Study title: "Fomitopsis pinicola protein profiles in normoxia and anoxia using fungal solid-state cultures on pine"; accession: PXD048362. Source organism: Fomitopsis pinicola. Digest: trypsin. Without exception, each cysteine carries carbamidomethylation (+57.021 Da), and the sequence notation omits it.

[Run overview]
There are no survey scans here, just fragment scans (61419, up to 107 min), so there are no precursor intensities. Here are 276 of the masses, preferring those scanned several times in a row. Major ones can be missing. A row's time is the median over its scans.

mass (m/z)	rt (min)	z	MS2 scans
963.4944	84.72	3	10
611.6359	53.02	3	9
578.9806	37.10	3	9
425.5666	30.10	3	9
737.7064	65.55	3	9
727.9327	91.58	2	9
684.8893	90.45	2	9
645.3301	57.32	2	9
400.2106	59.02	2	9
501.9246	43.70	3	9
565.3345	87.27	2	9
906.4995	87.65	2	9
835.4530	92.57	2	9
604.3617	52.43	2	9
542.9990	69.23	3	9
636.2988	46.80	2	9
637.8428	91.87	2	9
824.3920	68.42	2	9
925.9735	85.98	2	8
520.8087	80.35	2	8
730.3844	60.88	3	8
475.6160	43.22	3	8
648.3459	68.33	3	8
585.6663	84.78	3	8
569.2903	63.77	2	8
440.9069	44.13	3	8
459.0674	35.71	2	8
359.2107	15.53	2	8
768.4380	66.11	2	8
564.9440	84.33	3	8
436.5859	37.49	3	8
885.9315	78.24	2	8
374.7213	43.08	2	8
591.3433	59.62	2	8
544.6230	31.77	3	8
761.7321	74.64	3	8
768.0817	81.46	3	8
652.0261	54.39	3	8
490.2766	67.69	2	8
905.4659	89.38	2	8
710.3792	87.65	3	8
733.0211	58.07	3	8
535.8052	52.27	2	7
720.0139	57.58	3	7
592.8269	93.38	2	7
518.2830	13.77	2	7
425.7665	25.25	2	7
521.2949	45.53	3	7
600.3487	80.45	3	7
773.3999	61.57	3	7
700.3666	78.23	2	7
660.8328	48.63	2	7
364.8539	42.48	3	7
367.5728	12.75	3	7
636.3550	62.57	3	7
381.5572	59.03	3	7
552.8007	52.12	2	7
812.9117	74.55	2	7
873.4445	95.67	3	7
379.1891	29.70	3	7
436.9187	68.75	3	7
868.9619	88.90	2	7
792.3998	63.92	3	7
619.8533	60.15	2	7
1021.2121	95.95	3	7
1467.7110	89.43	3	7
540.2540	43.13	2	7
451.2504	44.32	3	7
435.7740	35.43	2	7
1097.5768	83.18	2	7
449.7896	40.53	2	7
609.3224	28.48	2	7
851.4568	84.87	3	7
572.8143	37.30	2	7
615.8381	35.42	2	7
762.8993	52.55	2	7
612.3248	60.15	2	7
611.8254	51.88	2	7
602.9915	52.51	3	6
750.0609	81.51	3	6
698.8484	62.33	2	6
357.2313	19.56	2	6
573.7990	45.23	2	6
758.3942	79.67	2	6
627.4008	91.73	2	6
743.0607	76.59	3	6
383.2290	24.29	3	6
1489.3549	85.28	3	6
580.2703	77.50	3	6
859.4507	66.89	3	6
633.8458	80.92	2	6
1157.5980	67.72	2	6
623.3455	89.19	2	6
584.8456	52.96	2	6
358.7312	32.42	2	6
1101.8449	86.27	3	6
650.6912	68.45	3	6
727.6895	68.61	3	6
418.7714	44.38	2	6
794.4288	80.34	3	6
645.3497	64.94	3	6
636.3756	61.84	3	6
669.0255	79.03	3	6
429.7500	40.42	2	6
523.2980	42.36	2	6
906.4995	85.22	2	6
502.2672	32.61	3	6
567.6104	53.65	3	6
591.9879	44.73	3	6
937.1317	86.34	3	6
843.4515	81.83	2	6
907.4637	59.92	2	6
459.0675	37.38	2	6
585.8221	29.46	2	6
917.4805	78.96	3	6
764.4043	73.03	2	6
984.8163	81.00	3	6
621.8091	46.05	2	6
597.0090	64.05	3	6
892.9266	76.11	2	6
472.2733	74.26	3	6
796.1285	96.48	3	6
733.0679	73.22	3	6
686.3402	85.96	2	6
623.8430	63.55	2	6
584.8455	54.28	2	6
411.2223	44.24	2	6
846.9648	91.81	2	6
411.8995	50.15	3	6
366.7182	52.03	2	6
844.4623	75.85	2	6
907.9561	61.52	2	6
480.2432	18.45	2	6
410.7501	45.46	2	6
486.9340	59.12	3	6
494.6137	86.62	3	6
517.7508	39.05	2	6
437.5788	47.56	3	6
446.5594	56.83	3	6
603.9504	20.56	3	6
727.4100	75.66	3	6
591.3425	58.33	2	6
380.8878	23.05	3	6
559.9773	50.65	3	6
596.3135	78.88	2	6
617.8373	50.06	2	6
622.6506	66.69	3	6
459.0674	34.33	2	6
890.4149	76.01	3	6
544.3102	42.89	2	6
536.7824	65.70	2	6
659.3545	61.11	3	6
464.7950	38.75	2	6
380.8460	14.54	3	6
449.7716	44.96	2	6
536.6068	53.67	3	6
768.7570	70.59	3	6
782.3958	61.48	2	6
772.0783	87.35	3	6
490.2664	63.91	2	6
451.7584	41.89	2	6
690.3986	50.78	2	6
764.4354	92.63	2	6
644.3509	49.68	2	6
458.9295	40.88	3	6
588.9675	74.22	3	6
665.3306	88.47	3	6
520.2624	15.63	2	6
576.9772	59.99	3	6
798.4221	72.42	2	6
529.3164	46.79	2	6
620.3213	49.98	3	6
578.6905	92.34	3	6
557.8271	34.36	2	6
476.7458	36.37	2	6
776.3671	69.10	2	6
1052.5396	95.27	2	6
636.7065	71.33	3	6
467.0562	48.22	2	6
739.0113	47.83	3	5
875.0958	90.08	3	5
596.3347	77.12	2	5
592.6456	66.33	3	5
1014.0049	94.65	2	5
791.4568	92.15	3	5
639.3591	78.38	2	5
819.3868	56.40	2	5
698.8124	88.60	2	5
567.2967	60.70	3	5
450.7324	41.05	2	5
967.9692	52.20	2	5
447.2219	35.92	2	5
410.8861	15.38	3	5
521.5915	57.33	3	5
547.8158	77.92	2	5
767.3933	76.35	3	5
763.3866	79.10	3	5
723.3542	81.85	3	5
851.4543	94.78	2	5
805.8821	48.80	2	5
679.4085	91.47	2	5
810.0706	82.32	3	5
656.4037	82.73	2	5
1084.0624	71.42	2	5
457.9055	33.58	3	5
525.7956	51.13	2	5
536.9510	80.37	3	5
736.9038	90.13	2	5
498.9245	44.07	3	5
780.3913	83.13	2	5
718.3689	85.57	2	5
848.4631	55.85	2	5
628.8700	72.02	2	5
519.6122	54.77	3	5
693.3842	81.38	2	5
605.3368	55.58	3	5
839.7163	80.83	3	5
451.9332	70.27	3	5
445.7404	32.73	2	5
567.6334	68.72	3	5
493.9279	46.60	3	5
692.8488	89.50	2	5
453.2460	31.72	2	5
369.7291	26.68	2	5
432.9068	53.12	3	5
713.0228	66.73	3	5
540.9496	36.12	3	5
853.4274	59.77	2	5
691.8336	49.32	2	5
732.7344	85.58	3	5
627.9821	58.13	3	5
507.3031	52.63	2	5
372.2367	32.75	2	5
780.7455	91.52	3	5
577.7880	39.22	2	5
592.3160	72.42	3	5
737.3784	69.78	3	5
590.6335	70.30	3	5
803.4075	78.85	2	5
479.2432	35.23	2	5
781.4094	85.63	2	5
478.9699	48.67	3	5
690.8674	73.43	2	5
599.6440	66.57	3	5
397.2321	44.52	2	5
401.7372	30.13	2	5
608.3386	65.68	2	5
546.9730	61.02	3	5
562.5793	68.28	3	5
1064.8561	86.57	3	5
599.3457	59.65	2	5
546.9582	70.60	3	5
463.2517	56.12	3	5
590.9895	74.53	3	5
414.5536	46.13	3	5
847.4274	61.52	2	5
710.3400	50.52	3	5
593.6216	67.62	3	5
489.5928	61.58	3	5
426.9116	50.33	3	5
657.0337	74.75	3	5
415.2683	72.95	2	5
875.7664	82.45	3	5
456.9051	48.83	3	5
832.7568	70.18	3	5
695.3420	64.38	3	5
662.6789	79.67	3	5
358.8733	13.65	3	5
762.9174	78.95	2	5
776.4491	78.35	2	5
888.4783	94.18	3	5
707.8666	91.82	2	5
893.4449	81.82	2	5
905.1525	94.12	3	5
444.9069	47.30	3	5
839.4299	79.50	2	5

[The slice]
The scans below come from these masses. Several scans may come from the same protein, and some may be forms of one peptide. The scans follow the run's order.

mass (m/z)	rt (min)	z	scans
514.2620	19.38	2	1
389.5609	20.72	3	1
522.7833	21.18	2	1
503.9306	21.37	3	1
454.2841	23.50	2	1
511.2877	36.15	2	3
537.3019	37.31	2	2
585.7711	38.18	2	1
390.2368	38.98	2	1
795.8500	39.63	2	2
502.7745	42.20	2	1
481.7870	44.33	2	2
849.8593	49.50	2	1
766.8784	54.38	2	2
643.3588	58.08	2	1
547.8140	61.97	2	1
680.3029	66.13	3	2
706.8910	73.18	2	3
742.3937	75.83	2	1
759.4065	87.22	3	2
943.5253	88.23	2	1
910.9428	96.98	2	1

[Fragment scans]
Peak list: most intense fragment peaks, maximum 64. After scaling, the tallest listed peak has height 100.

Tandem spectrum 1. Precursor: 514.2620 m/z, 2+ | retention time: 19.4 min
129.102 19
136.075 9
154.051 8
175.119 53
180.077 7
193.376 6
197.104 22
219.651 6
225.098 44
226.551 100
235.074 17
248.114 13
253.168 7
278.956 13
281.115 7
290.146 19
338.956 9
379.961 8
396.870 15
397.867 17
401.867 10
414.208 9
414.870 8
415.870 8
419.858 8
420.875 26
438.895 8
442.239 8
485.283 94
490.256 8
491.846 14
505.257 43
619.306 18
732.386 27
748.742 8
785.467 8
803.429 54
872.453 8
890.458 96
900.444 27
Potential peptides:
1. HSALSIEDR (prob. 0.99)
From: Aminopeptidase (FOMPIDRAFT_1169421, S8DMV1, Fomitopsis schrenkii)
Fragment ions: y1 = 175.119 | y2 = 290.146 | y5 = 619.306 | y6 = 732.386 | y7 = 803.429 | y8 = 890.458 | b2 = 225.098 | y8-H2O = 872.453 | a2 = 197.104 | prec-H2O 2+ = 505.257

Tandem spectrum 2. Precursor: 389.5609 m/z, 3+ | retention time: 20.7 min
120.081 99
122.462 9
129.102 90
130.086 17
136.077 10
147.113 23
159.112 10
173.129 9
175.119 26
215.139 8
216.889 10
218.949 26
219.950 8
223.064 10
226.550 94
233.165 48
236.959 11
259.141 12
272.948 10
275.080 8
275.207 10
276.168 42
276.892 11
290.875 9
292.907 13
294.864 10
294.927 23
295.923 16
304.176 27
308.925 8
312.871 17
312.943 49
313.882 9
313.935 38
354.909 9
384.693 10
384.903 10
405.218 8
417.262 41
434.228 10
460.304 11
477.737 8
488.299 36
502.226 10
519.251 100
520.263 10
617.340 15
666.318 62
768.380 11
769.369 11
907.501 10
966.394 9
Potential peptides:
1. RFLAEQFKK (prob. 0.99)
From: Aminopeptidase (FOMPIDRAFT_1169421, S8DMV1, Fomitopsis schrenkii)
Fragment ions: y1 = 147.113 | y2 = 275.207 | b2 = 304.176 | b3 = 417.262 | b4 = 488.299 | b5 = 617.340 | y1-H2O = 129.102 | y1-NH3 = 130.086 | a4 = 460.304 | F immonium = 120.081

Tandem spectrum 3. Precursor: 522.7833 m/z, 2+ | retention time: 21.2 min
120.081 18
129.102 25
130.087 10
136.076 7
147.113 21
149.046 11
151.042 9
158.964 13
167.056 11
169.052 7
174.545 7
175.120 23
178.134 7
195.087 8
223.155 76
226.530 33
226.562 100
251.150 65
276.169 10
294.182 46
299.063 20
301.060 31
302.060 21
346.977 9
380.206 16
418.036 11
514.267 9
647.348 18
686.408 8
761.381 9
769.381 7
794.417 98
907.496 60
Potential peptides:
1. HLFANSVTR (prob. 0.99)
From: Aminopeptidase (FOMPIDRAFT_1169421, S8DMV1, Fomitopsis schrenkii)
Fragment ions: y1 = 175.120 | y2 = 276.169 | y6 = 647.348 | y7 = 794.417 | y8 = 907.496 | b2 = 251.150 | b3-H2O = 380.206 | a2 = 223.155 | prec-NH3 2+ = 514.267 | F immonium = 120.081

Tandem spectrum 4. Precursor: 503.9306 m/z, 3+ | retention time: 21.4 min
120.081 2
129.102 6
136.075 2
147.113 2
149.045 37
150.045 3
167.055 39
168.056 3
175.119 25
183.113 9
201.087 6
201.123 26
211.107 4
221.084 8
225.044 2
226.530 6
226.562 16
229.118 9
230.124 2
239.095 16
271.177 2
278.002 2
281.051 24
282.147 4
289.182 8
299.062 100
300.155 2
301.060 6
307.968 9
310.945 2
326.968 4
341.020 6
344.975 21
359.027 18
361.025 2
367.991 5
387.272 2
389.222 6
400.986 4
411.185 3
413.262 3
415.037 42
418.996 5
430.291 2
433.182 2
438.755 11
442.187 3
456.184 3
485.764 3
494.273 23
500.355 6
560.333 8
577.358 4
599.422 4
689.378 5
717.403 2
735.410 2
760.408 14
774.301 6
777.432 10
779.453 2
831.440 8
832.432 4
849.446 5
Potential peptides:
1. EGDRGDSGHVIVLR (prob. 0.90)
From: Choline/carnitine acyltransferase domain-containing protein (FOMPIDRAFT_1117071, S8EDA4, Fomitopsis schrenkii)
Fragment ions: y1 = 175.119 | y3 = 387.272 | y4 = 500.355 | y5 = 599.422 | b8 = 774.301 | b9 2+ = 456.184 | y2-NH3 = 271.177
Probable co-eluting peptide: EVAEFVRR (2+, m/z 503.28): b2 = 229.118 | b3 = 300.155 | y3 = 430.291 | y4 = 577.358 | y6 = 777.432 | b7 = 831.440

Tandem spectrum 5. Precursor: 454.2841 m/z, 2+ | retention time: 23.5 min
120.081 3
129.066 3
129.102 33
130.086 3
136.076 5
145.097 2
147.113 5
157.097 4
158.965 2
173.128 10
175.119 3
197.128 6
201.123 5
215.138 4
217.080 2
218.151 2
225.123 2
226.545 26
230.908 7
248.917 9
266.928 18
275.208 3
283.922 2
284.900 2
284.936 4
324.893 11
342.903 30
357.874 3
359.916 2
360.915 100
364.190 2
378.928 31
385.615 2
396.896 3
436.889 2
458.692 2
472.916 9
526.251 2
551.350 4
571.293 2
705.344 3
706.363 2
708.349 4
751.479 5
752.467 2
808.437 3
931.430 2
Potential peptides:
1. GVSIYLKK (prob. 0.95)
From: Aminopeptidase (FOMPIDRAFT_1169421, S8DMV1, Fomitopsis schrenkii)
Fragment ions: y1 = 147.113 | y2 = 275.208 | y4 = 551.350 | y6 = 751.479 | b2 = 157.097 | y1-NH3 = 130.086 | a2 = 129.102 | Y immonium = 136.076

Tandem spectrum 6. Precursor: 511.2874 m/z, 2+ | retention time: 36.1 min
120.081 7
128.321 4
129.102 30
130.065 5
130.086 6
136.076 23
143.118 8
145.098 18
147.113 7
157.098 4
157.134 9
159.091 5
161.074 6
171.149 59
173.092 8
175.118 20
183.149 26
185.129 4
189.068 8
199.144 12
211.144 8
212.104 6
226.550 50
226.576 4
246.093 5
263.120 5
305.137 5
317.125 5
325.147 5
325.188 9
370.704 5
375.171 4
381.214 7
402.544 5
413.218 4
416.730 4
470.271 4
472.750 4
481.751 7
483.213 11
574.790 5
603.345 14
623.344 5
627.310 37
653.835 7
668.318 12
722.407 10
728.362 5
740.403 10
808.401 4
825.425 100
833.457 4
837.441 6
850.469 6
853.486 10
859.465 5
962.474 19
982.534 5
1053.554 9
Potential peptides:
1. ALPIPNDGPK (prob. 0.90)
From: Nop domain-containing protein (DAEQUDRAFT_663769, A0A165SYV6, Daedalea quercina)
Fragment ions: y1 = 147.113 | y6 = 627.310 | y7 = 740.403 | y7 2+ = 370.704 | y8 = 837.441 | b2 = 185.129 | y1-H2O = 129.102 | y1-NH3 = 130.086 | a2 = 157.134
Probable co-eluting peptide: TAQVIESFK (2+, m/z 511.78): b2 = 173.092 | y3 = 381.214 | y5 = 623.344 | y6 = 722.407 | y7 = 850.469

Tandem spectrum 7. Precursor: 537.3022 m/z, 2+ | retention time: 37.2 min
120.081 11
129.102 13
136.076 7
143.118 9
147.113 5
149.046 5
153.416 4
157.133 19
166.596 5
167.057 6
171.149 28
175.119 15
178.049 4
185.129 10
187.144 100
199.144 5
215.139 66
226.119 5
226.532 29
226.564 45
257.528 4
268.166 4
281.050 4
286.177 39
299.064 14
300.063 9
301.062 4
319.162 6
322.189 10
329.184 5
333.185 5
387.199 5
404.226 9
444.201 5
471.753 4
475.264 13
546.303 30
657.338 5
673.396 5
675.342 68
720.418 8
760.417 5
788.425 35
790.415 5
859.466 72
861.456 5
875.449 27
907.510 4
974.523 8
Potential peptides:
1. TLAIEAAASAR (prob. 0.99)
From: Aminopeptidase (FOMPIDRAFT_1169421, S8DMV1, Fomitopsis schrenkii)
Fragment ions: y1 = 175.119 | y3 = 333.185 | y4 = 404.226 | y5 = 475.264 | y6 = 546.303 | y7 = 675.342 | y8 = 788.425 | y9 = 859.466 | b2 = 215.139 | b3 = 286.177 | y4-NH3 = 387.199 | y7-H2O = 657.338 | b3-H2O = 268.166 | a2 = 187.144 | int LA-CO = 157.133 | int LA = 185.129
Probable co-eluting peptide: VVDSLQLGDK (2+, m/z 537.30): y1 = 147.113 | b2 = 199.144 | y3 = 319.162 | y7 = 760.417 | y8 = 875.449 | y9 = 974.523

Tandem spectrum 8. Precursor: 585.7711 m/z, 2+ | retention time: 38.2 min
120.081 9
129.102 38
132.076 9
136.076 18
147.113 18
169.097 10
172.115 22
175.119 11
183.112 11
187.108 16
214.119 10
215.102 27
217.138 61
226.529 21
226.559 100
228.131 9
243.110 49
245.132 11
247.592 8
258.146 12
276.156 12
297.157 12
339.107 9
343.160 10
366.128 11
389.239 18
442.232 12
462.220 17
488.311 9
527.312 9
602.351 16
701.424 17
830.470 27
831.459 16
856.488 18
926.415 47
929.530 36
Potential peptides:
1. MLSDYVGEEK (prob. 0.90)
From: Aminopeptidase (FOMPIDRAFT_1169421, S8DMV1, Fomitopsis schrenkii)
Fragment ions: y1 = 147.113 | y2 = 276.156 | y4 = 462.220 | y8 = 926.415 | b2 = 245.132 | y1-H2O = 129.102 | y2-H2O = 258.146 | a2 = 217.138 | int SDY = 366.128 | Y immonium = 136.076
Probable co-eluting peptide: GGQVEVNVLEK (2+, m/z 586.32): b3 = 243.110 | y3 = 389.239 | y4 = 488.311 | y5 = 602.351 | y6 = 701.424 | y8 = 929.530

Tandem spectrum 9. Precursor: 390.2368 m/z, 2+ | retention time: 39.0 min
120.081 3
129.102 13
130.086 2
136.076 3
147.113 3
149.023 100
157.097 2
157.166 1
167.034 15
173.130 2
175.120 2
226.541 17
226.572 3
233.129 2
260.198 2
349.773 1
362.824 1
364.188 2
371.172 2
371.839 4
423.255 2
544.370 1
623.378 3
Compared with scan 5, this peptide measures about 128.09 Da lighter. The peaks in common include scan 5's b2 and y1. Shifted by that mass: scan 5's y6 to 623.378 (y5 here).
Potential peptides:
1. GVSIYLK (prob. 0.95)
From: Aminopeptidase (FOMPIDRAFT_1169421, S8DMV1, Fomitopsis schrenkii)
Fragment ions: y1 = 147.113 | y2 = 260.198 | y5 = 623.378 | b2 = 157.097 | y1-NH3 = 130.086 | a2 = 129.102 | Y immonium = 136.076

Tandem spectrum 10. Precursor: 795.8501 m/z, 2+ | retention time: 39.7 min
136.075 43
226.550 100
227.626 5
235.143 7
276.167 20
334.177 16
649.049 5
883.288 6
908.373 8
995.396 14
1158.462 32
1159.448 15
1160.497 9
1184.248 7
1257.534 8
Potential peptides:
1. LGYVYSDEDSADTR (prob. 0.90)
From: Aminopeptidase (FOMPIDRAFT_1169421, S8DMV1, Fomitopsis schrenkii)
Fragment ions: y2 = 276.167 | y8 = 908.373 | y9 = 995.396 | y10 = 1158.462 | y11 = 1257.534 | b3 = 334.177 | Y immonium = 136.075

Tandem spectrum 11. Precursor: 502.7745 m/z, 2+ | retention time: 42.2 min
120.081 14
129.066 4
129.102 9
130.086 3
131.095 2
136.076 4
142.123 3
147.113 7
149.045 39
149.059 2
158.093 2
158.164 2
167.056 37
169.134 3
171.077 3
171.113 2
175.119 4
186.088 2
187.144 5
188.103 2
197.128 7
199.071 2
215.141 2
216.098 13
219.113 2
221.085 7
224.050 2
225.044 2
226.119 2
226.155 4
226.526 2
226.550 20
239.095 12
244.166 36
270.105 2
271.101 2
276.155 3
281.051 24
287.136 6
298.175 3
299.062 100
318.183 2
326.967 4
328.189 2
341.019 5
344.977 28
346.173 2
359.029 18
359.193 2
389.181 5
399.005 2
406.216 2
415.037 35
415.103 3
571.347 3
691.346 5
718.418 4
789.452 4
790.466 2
Potential peptides:
1. TNAFVIDPK (prob. 0.99)
From: Aminopeptidase (FOMPIDRAFT_1169421, S8DMV1, Fomitopsis schrenkii)
Fragment ions: y1 = 147.113 | y2 = 244.166 | y3 = 359.193 | y5 = 571.347 | y6 = 718.418 | y7 = 789.452 | b2 = 216.098 | b3 = 287.136 | y1-H2O = 129.102 | y1-NH3 = 130.086 | y2-H2O = 226.155 | b2-NH3 = 199.071 | b3-NH3 = 270.105 | a2 = 188.103 | F immonium = 120.081

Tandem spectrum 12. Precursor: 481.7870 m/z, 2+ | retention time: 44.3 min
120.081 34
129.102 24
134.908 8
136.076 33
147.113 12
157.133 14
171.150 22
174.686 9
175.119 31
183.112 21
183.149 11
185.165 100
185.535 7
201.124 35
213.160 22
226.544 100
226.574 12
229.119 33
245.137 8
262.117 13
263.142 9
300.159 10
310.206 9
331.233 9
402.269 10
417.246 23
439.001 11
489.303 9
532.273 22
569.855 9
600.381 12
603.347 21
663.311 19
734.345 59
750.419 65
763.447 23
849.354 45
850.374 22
Potential peptides:
1. IVFNSAALK (prob. 0.99)
From: Aminopeptidase (FOMPIDRAFT_1169421, S8DMV1, Fomitopsis schrenkii)
Fragment ions: y1 = 147.113 | y3 = 331.233 | y4 = 402.269 | y5 = 489.303 | y6 = 603.347 | y7 = 750.419 | b2 = 213.160 | y1-H2O = 129.102 | a2 = 185.165 | F immonium = 120.081

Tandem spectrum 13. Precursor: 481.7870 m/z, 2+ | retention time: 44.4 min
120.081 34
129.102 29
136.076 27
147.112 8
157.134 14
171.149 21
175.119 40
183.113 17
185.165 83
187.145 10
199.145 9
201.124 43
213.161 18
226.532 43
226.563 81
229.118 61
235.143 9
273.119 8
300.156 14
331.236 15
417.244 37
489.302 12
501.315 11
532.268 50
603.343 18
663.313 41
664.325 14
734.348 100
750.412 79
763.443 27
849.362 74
The same precursor as scan 12 and at about the same time. Shared peaks include that scan's b2, y1, y3, y5, y6 and y7.
Potential peptides:
1. IVFNSAALK (prob. 0.99)
From: Aminopeptidase (FOMPIDRAFT_1169421, S8DMV1, Fomitopsis schrenkii)
Fragment ions: y1 = 147.112 | y3 = 331.236 | y5 = 489.302 | y6 = 603.343 | y7 = 750.412 | b2 = 213.161 | y1-H2O = 129.102 | a2 = 185.165 | int NSA = 273.119 | F immonium = 120.081

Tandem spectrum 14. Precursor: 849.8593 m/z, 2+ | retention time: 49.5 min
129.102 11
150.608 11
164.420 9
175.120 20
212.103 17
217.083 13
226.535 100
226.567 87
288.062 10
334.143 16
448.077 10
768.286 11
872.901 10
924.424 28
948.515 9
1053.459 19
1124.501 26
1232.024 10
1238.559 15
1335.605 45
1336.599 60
Potential peptides:
1. TDM(ox)PNAEFCAEIER (prob. 0.99)
From: Choline/carnitine acyltransferase domain-containing protein (FOMPIDRAFT_1117071, S8EDA4, Fomitopsis schrenkii)
Fragment ions: y1 = 175.120 | y7 = 924.424 | y8 = 1053.459 | y9 = 1124.501 | y10 = 1238.559 | y11 = 1335.605 | b2 = 217.083 | y11 isotope = 1336.599

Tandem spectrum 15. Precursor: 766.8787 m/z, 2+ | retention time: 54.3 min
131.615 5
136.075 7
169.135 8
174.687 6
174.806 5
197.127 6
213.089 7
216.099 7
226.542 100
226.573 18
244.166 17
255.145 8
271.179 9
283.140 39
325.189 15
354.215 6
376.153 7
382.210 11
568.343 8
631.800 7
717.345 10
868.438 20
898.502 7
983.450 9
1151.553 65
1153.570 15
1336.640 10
Potential peptides:
1. VPGQPADWSVSYAR (prob. 0.90)
From: Choline/carnitine acyltransferase domain-containing protein (FOMPIDRAFT_1117071, S8EDA4, Fomitopsis schrenkii)
Fragment ions: y7 = 868.438 | y8 = 983.450 | y10 = 1151.553 | y12 = 1336.640 | y13 2+ = 717.345 | b2 = 197.127 | b4 = 382.210 | y11-NH3 2+ = 631.800 | a2 = 169.135 | a4 = 354.215 | int PGQ = 283.140 | Y immonium = 136.075

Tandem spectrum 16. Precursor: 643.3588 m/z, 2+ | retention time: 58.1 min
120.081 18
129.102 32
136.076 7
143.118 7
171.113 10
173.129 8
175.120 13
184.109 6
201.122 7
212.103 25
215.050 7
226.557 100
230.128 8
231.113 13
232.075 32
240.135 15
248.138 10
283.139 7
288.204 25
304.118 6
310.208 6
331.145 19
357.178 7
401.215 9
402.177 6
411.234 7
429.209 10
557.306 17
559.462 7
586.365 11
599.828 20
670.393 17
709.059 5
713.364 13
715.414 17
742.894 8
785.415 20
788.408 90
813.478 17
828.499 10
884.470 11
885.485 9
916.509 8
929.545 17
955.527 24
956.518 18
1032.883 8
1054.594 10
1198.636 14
Potential peptides:
1. LDQTLEGIQIR (prob. 0.90)
From: Aminopeptidase (FOMPIDRAFT_1169421, S8DMV1, Fomitopsis schrenkii)
Fragment ions: y1 = 175.120 | y2 = 288.204 | y5 = 586.365 | y6 = 715.414 | y7 = 828.499 | y8 = 929.545 | b3 = 357.178 | a2 = 201.122
Probable co-eluting peptide: ACVAVDLPGDIR (2+, m/z 643.33): b2 = 232.075 | b3 = 331.145 | y5 = 557.306 | y6 = 670.393 | y7 = 785.415 | y9 = 955.527 | y10 = 1054.594

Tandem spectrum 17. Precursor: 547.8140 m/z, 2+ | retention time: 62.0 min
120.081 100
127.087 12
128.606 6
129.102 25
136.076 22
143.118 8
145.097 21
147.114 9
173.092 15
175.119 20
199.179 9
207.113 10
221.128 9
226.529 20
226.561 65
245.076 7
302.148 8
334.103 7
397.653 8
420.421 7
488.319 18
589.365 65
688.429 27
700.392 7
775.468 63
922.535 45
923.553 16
Potential peptides:
1. ATFSVTLISR (prob. 0.98)
From: Aminopeptidase (FOMPIDRAFT_1169421, S8DMV1, Fomitopsis schrenkii)
Fragment ions: y1 = 175.119 | y4 = 488.319 | y5 = 589.365 | y6 = 688.429 | y7 = 775.468 | y8 = 922.535 | b2 = 173.092 | b3-H2O = 302.148 | a2 = 145.097 | F immonium = 120.081

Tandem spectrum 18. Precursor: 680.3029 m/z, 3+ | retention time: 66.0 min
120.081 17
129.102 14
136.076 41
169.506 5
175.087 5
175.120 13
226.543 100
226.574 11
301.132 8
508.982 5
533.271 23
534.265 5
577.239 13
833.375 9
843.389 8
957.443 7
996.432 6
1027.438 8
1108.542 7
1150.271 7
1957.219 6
Potential peptides:
1. HYEFPTGYSNYFSAAER (prob. 0.90)
From: Actin protein Arp4p (FOMPIDRAFT_128928, S8FNM8, Fomitopsis schrenkii)
Fragment ions: y1 = 175.120 | y5 = 533.271 | y7 = 843.389 | y8 = 957.443 | b2 = 301.132 | b4 = 577.239 | y9-NH3 = 1027.438 | F immonium = 120.081 | Y immonium = 136.076

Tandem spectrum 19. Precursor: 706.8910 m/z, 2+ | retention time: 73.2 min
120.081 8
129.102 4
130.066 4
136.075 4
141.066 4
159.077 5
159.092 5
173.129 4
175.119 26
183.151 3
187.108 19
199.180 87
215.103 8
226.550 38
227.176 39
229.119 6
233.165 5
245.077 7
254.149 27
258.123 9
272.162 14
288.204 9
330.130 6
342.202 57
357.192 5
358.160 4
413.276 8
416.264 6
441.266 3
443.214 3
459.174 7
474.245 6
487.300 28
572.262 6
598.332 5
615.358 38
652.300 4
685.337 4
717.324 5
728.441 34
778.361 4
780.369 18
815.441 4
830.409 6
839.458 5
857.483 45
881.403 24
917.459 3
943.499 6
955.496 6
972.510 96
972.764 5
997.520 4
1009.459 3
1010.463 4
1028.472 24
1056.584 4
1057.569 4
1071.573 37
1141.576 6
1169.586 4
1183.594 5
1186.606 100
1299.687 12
Potential peptides:
1. LLDVDELQAQIR (prob. 0.99)
From: Choline/carnitine acyltransferase domain-containing protein (FOMPIDRAFT_1117071, S8EDA4, Fomitopsis schrenkii)
Fragment ions: y1 = 175.119 | y2 = 288.204 | y3 = 416.264 | y4 = 487.300 | y5 = 615.358 | y6 = 728.441 | y7 = 857.483 | y8 = 972.510 | y9 = 1071.573 | y10 = 1186.606 | y11 = 1299.687 | b2 = 227.176 | b3 = 342.202 | b4 = 441.266 | b6 = 685.337 | b9 = 997.520 | y5-NH3 = 598.332 | y10-NH3 = 1169.586 | a2 = 199.180 | a4 = 413.276 | int DV-CO = 187.108 | int DV = 215.103 | int LD = 229.119 | int DE = 245.077 | int DVD = 330.130 | int DEL = 358.160 | int LDVD = 443.214 | int DVDE = 459.174

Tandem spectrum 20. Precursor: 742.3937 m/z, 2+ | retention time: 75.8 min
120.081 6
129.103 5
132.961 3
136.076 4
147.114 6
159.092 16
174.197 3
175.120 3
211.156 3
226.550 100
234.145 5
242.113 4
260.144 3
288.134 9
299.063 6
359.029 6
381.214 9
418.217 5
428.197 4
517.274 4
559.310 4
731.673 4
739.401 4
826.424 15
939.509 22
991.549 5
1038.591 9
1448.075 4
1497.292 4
Potential peptides:
1. ASTWVLSTSAVFSK (prob. 0.99)
From: Choline/carnitine acyltransferase domain-containing protein (FOMPIDRAFT_1117071, S8EDA4, Fomitopsis schrenkii)
Fragment ions: y1 = 147.114 | y2 = 234.145 | y3 = 381.214 | y7 = 739.401 | y8 = 826.424 | y9 = 939.509 | y10 = 1038.591 | y1-H2O = 129.103 | b3-H2O = 242.113 | b4-H2O = 428.197 | F immonium = 120.081 | W immonium = 159.092

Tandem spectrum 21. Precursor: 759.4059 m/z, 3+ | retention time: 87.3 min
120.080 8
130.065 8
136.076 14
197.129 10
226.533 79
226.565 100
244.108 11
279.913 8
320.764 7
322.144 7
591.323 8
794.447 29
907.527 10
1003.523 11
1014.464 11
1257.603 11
Potential peptides:
1. TGDDSKIPAELEIITYGINVK (prob. 0.60)
From: Aminopeptidase (FOMPIDRAFT_1169421, S8DMV1, Fomitopsis schrenkii), if the peptide is right
Fragment ions: y7 = 794.447 | y8 = 907.527 | b10 = 1014.464 | Y immonium = 136.076

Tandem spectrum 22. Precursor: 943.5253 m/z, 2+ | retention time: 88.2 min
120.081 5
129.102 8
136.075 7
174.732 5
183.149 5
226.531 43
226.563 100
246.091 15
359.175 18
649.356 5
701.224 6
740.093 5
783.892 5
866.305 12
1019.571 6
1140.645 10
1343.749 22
Potential peptides:
1. MNILAPNLSAIVGTTTAAK (prob. 0.90)
From: Nop domain-containing protein (DAEQUDRAFT_663769, A0A165SYV6, Daedalea quercina)
Fragment ions: y7 = 649.356 | y11 = 1019.571 | y14 = 1343.749 | b2 = 246.091 | b3 = 359.175 | y1-H2O = 129.102

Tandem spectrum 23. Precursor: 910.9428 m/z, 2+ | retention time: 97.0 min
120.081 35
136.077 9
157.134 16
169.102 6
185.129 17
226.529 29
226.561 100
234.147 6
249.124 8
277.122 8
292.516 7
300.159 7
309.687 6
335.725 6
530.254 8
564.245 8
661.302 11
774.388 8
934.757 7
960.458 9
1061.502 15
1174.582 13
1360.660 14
Potential peptides:
1. IAFEGELTDALMGYYK (prob. 0.99)
From: Aminopeptidase (FOMPIDRAFT_1169421, S8DMV1, Fomitopsis schrenkii)
Fragment ions: y4 = 530.254 | y5 = 661.302 | y6 = 774.388 | y8 = 960.458 | y9 = 1061.502 | y10 = 1174.582 | y12 = 1360.660 | b2 = 185.129 | a2 = 157.134 | int FE-CO = 249.124 | int FE = 277.122 | int GEL = 300.159 | F immonium = 120.081 | Y immonium = 136.077

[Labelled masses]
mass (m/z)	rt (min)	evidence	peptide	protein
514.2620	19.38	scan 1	HSALSIEDR	Aminopeptidase (S8DMV1)
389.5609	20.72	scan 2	RFLAEQFKK	Aminopeptidase (S8DMV1)
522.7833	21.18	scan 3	HLFANSVTR	Aminopeptidase (S8DMV1)
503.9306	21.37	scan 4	EGDRGDSGHVIVLR	Choline/carnitine acyltransferase domain-containing protein (S8EDA4)
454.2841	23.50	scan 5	GVSIYLKK	Aminopeptidase (S8DMV1)
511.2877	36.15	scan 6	ALPIPNDGPK	Nop domain-containing protein (A0A165SYV6)
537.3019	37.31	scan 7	TLAIEAAASAR	Aminopeptidase (S8DMV1)
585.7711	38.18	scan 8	MLSDYVGEEK	Aminopeptidase (S8DMV1)
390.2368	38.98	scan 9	GVSIYLK	Aminopeptidase (S8DMV1)
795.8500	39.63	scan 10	LGYVYSDEDSADTR	Aminopeptidase (S8DMV1)
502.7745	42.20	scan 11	TNAFVIDPK	Aminopeptidase (S8DMV1)
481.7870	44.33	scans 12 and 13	IVFNSAALK	Aminopeptidase (S8DMV1)
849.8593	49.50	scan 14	TDM(ox)PNAEFCAEIER	Choline/carnitine acyltransferase domain-containing protein (S8EDA4)
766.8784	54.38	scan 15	VPGQPADWSVSYAR	Choline/carnitine acyltransferase domain-containing protein (S8EDA4)
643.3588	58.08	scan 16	LDQTLEGIQIR	Aminopeptidase (S8DMV1)
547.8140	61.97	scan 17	ATFSVTLISR	Aminopeptidase (S8DMV1)
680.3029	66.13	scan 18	HYEFPTGYSNYFSAAER	Actin protein Arp4p (S8FNM8)
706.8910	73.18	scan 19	LLDVDELQAQIR	Choline/carnitine acyltransferase domain-containing protein (S8EDA4)
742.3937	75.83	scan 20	ASTWVLSTSAVFSK	Choline/carnitine acyltransferase domain-containing protein (S8EDA4)
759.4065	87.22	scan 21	TGDDSKIPAELEIITYGINVK (uncertain)	Aminopeptidase (S8DMV1), if the peptide is right
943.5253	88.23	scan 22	MNILAPNLSAIVGTTTAAK	Nop domain-containing protein (A0A165SYV6)
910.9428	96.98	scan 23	IAFEGELTDALMGYYK	Aminopeptidase (S8DMV1)

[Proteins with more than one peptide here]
- Scans 1, 2, 3, 5, 7, 8, 9, 10, 11, 12, 13, 16, 17 and 23: 13 peptides of Aminopeptidase (FOMPIDRAFT_1169421, S8DMV1, Fomitopsis schrenkii). These scans cover residues 50-58, 106-121, 156-165, 307-315, 427-436, 440-456, 585-593, 669-682, 686-696, 804-812 and 863-873 of its 897 residues. Scan 21 may belong here too.
- Scans 4, 14, 15, 19 and 20: 5 peptides of Choline/carnitine acyltransferase domain-containing protein (FOMPIDRAFT_1117071, S8EDA4, Fomitopsis schrenkii). These scans cover residues 176-203, 218-229, 549-562 and 597-610 of its 632 residues.
- Scans 6 and 22: 2 peptides of Nop domain-containing protein (DAEQUDRAFT_663769, A0A165SYV6, Daedalea quercina). These scans cover residues 260-278 and 408-417 of its 554 residues.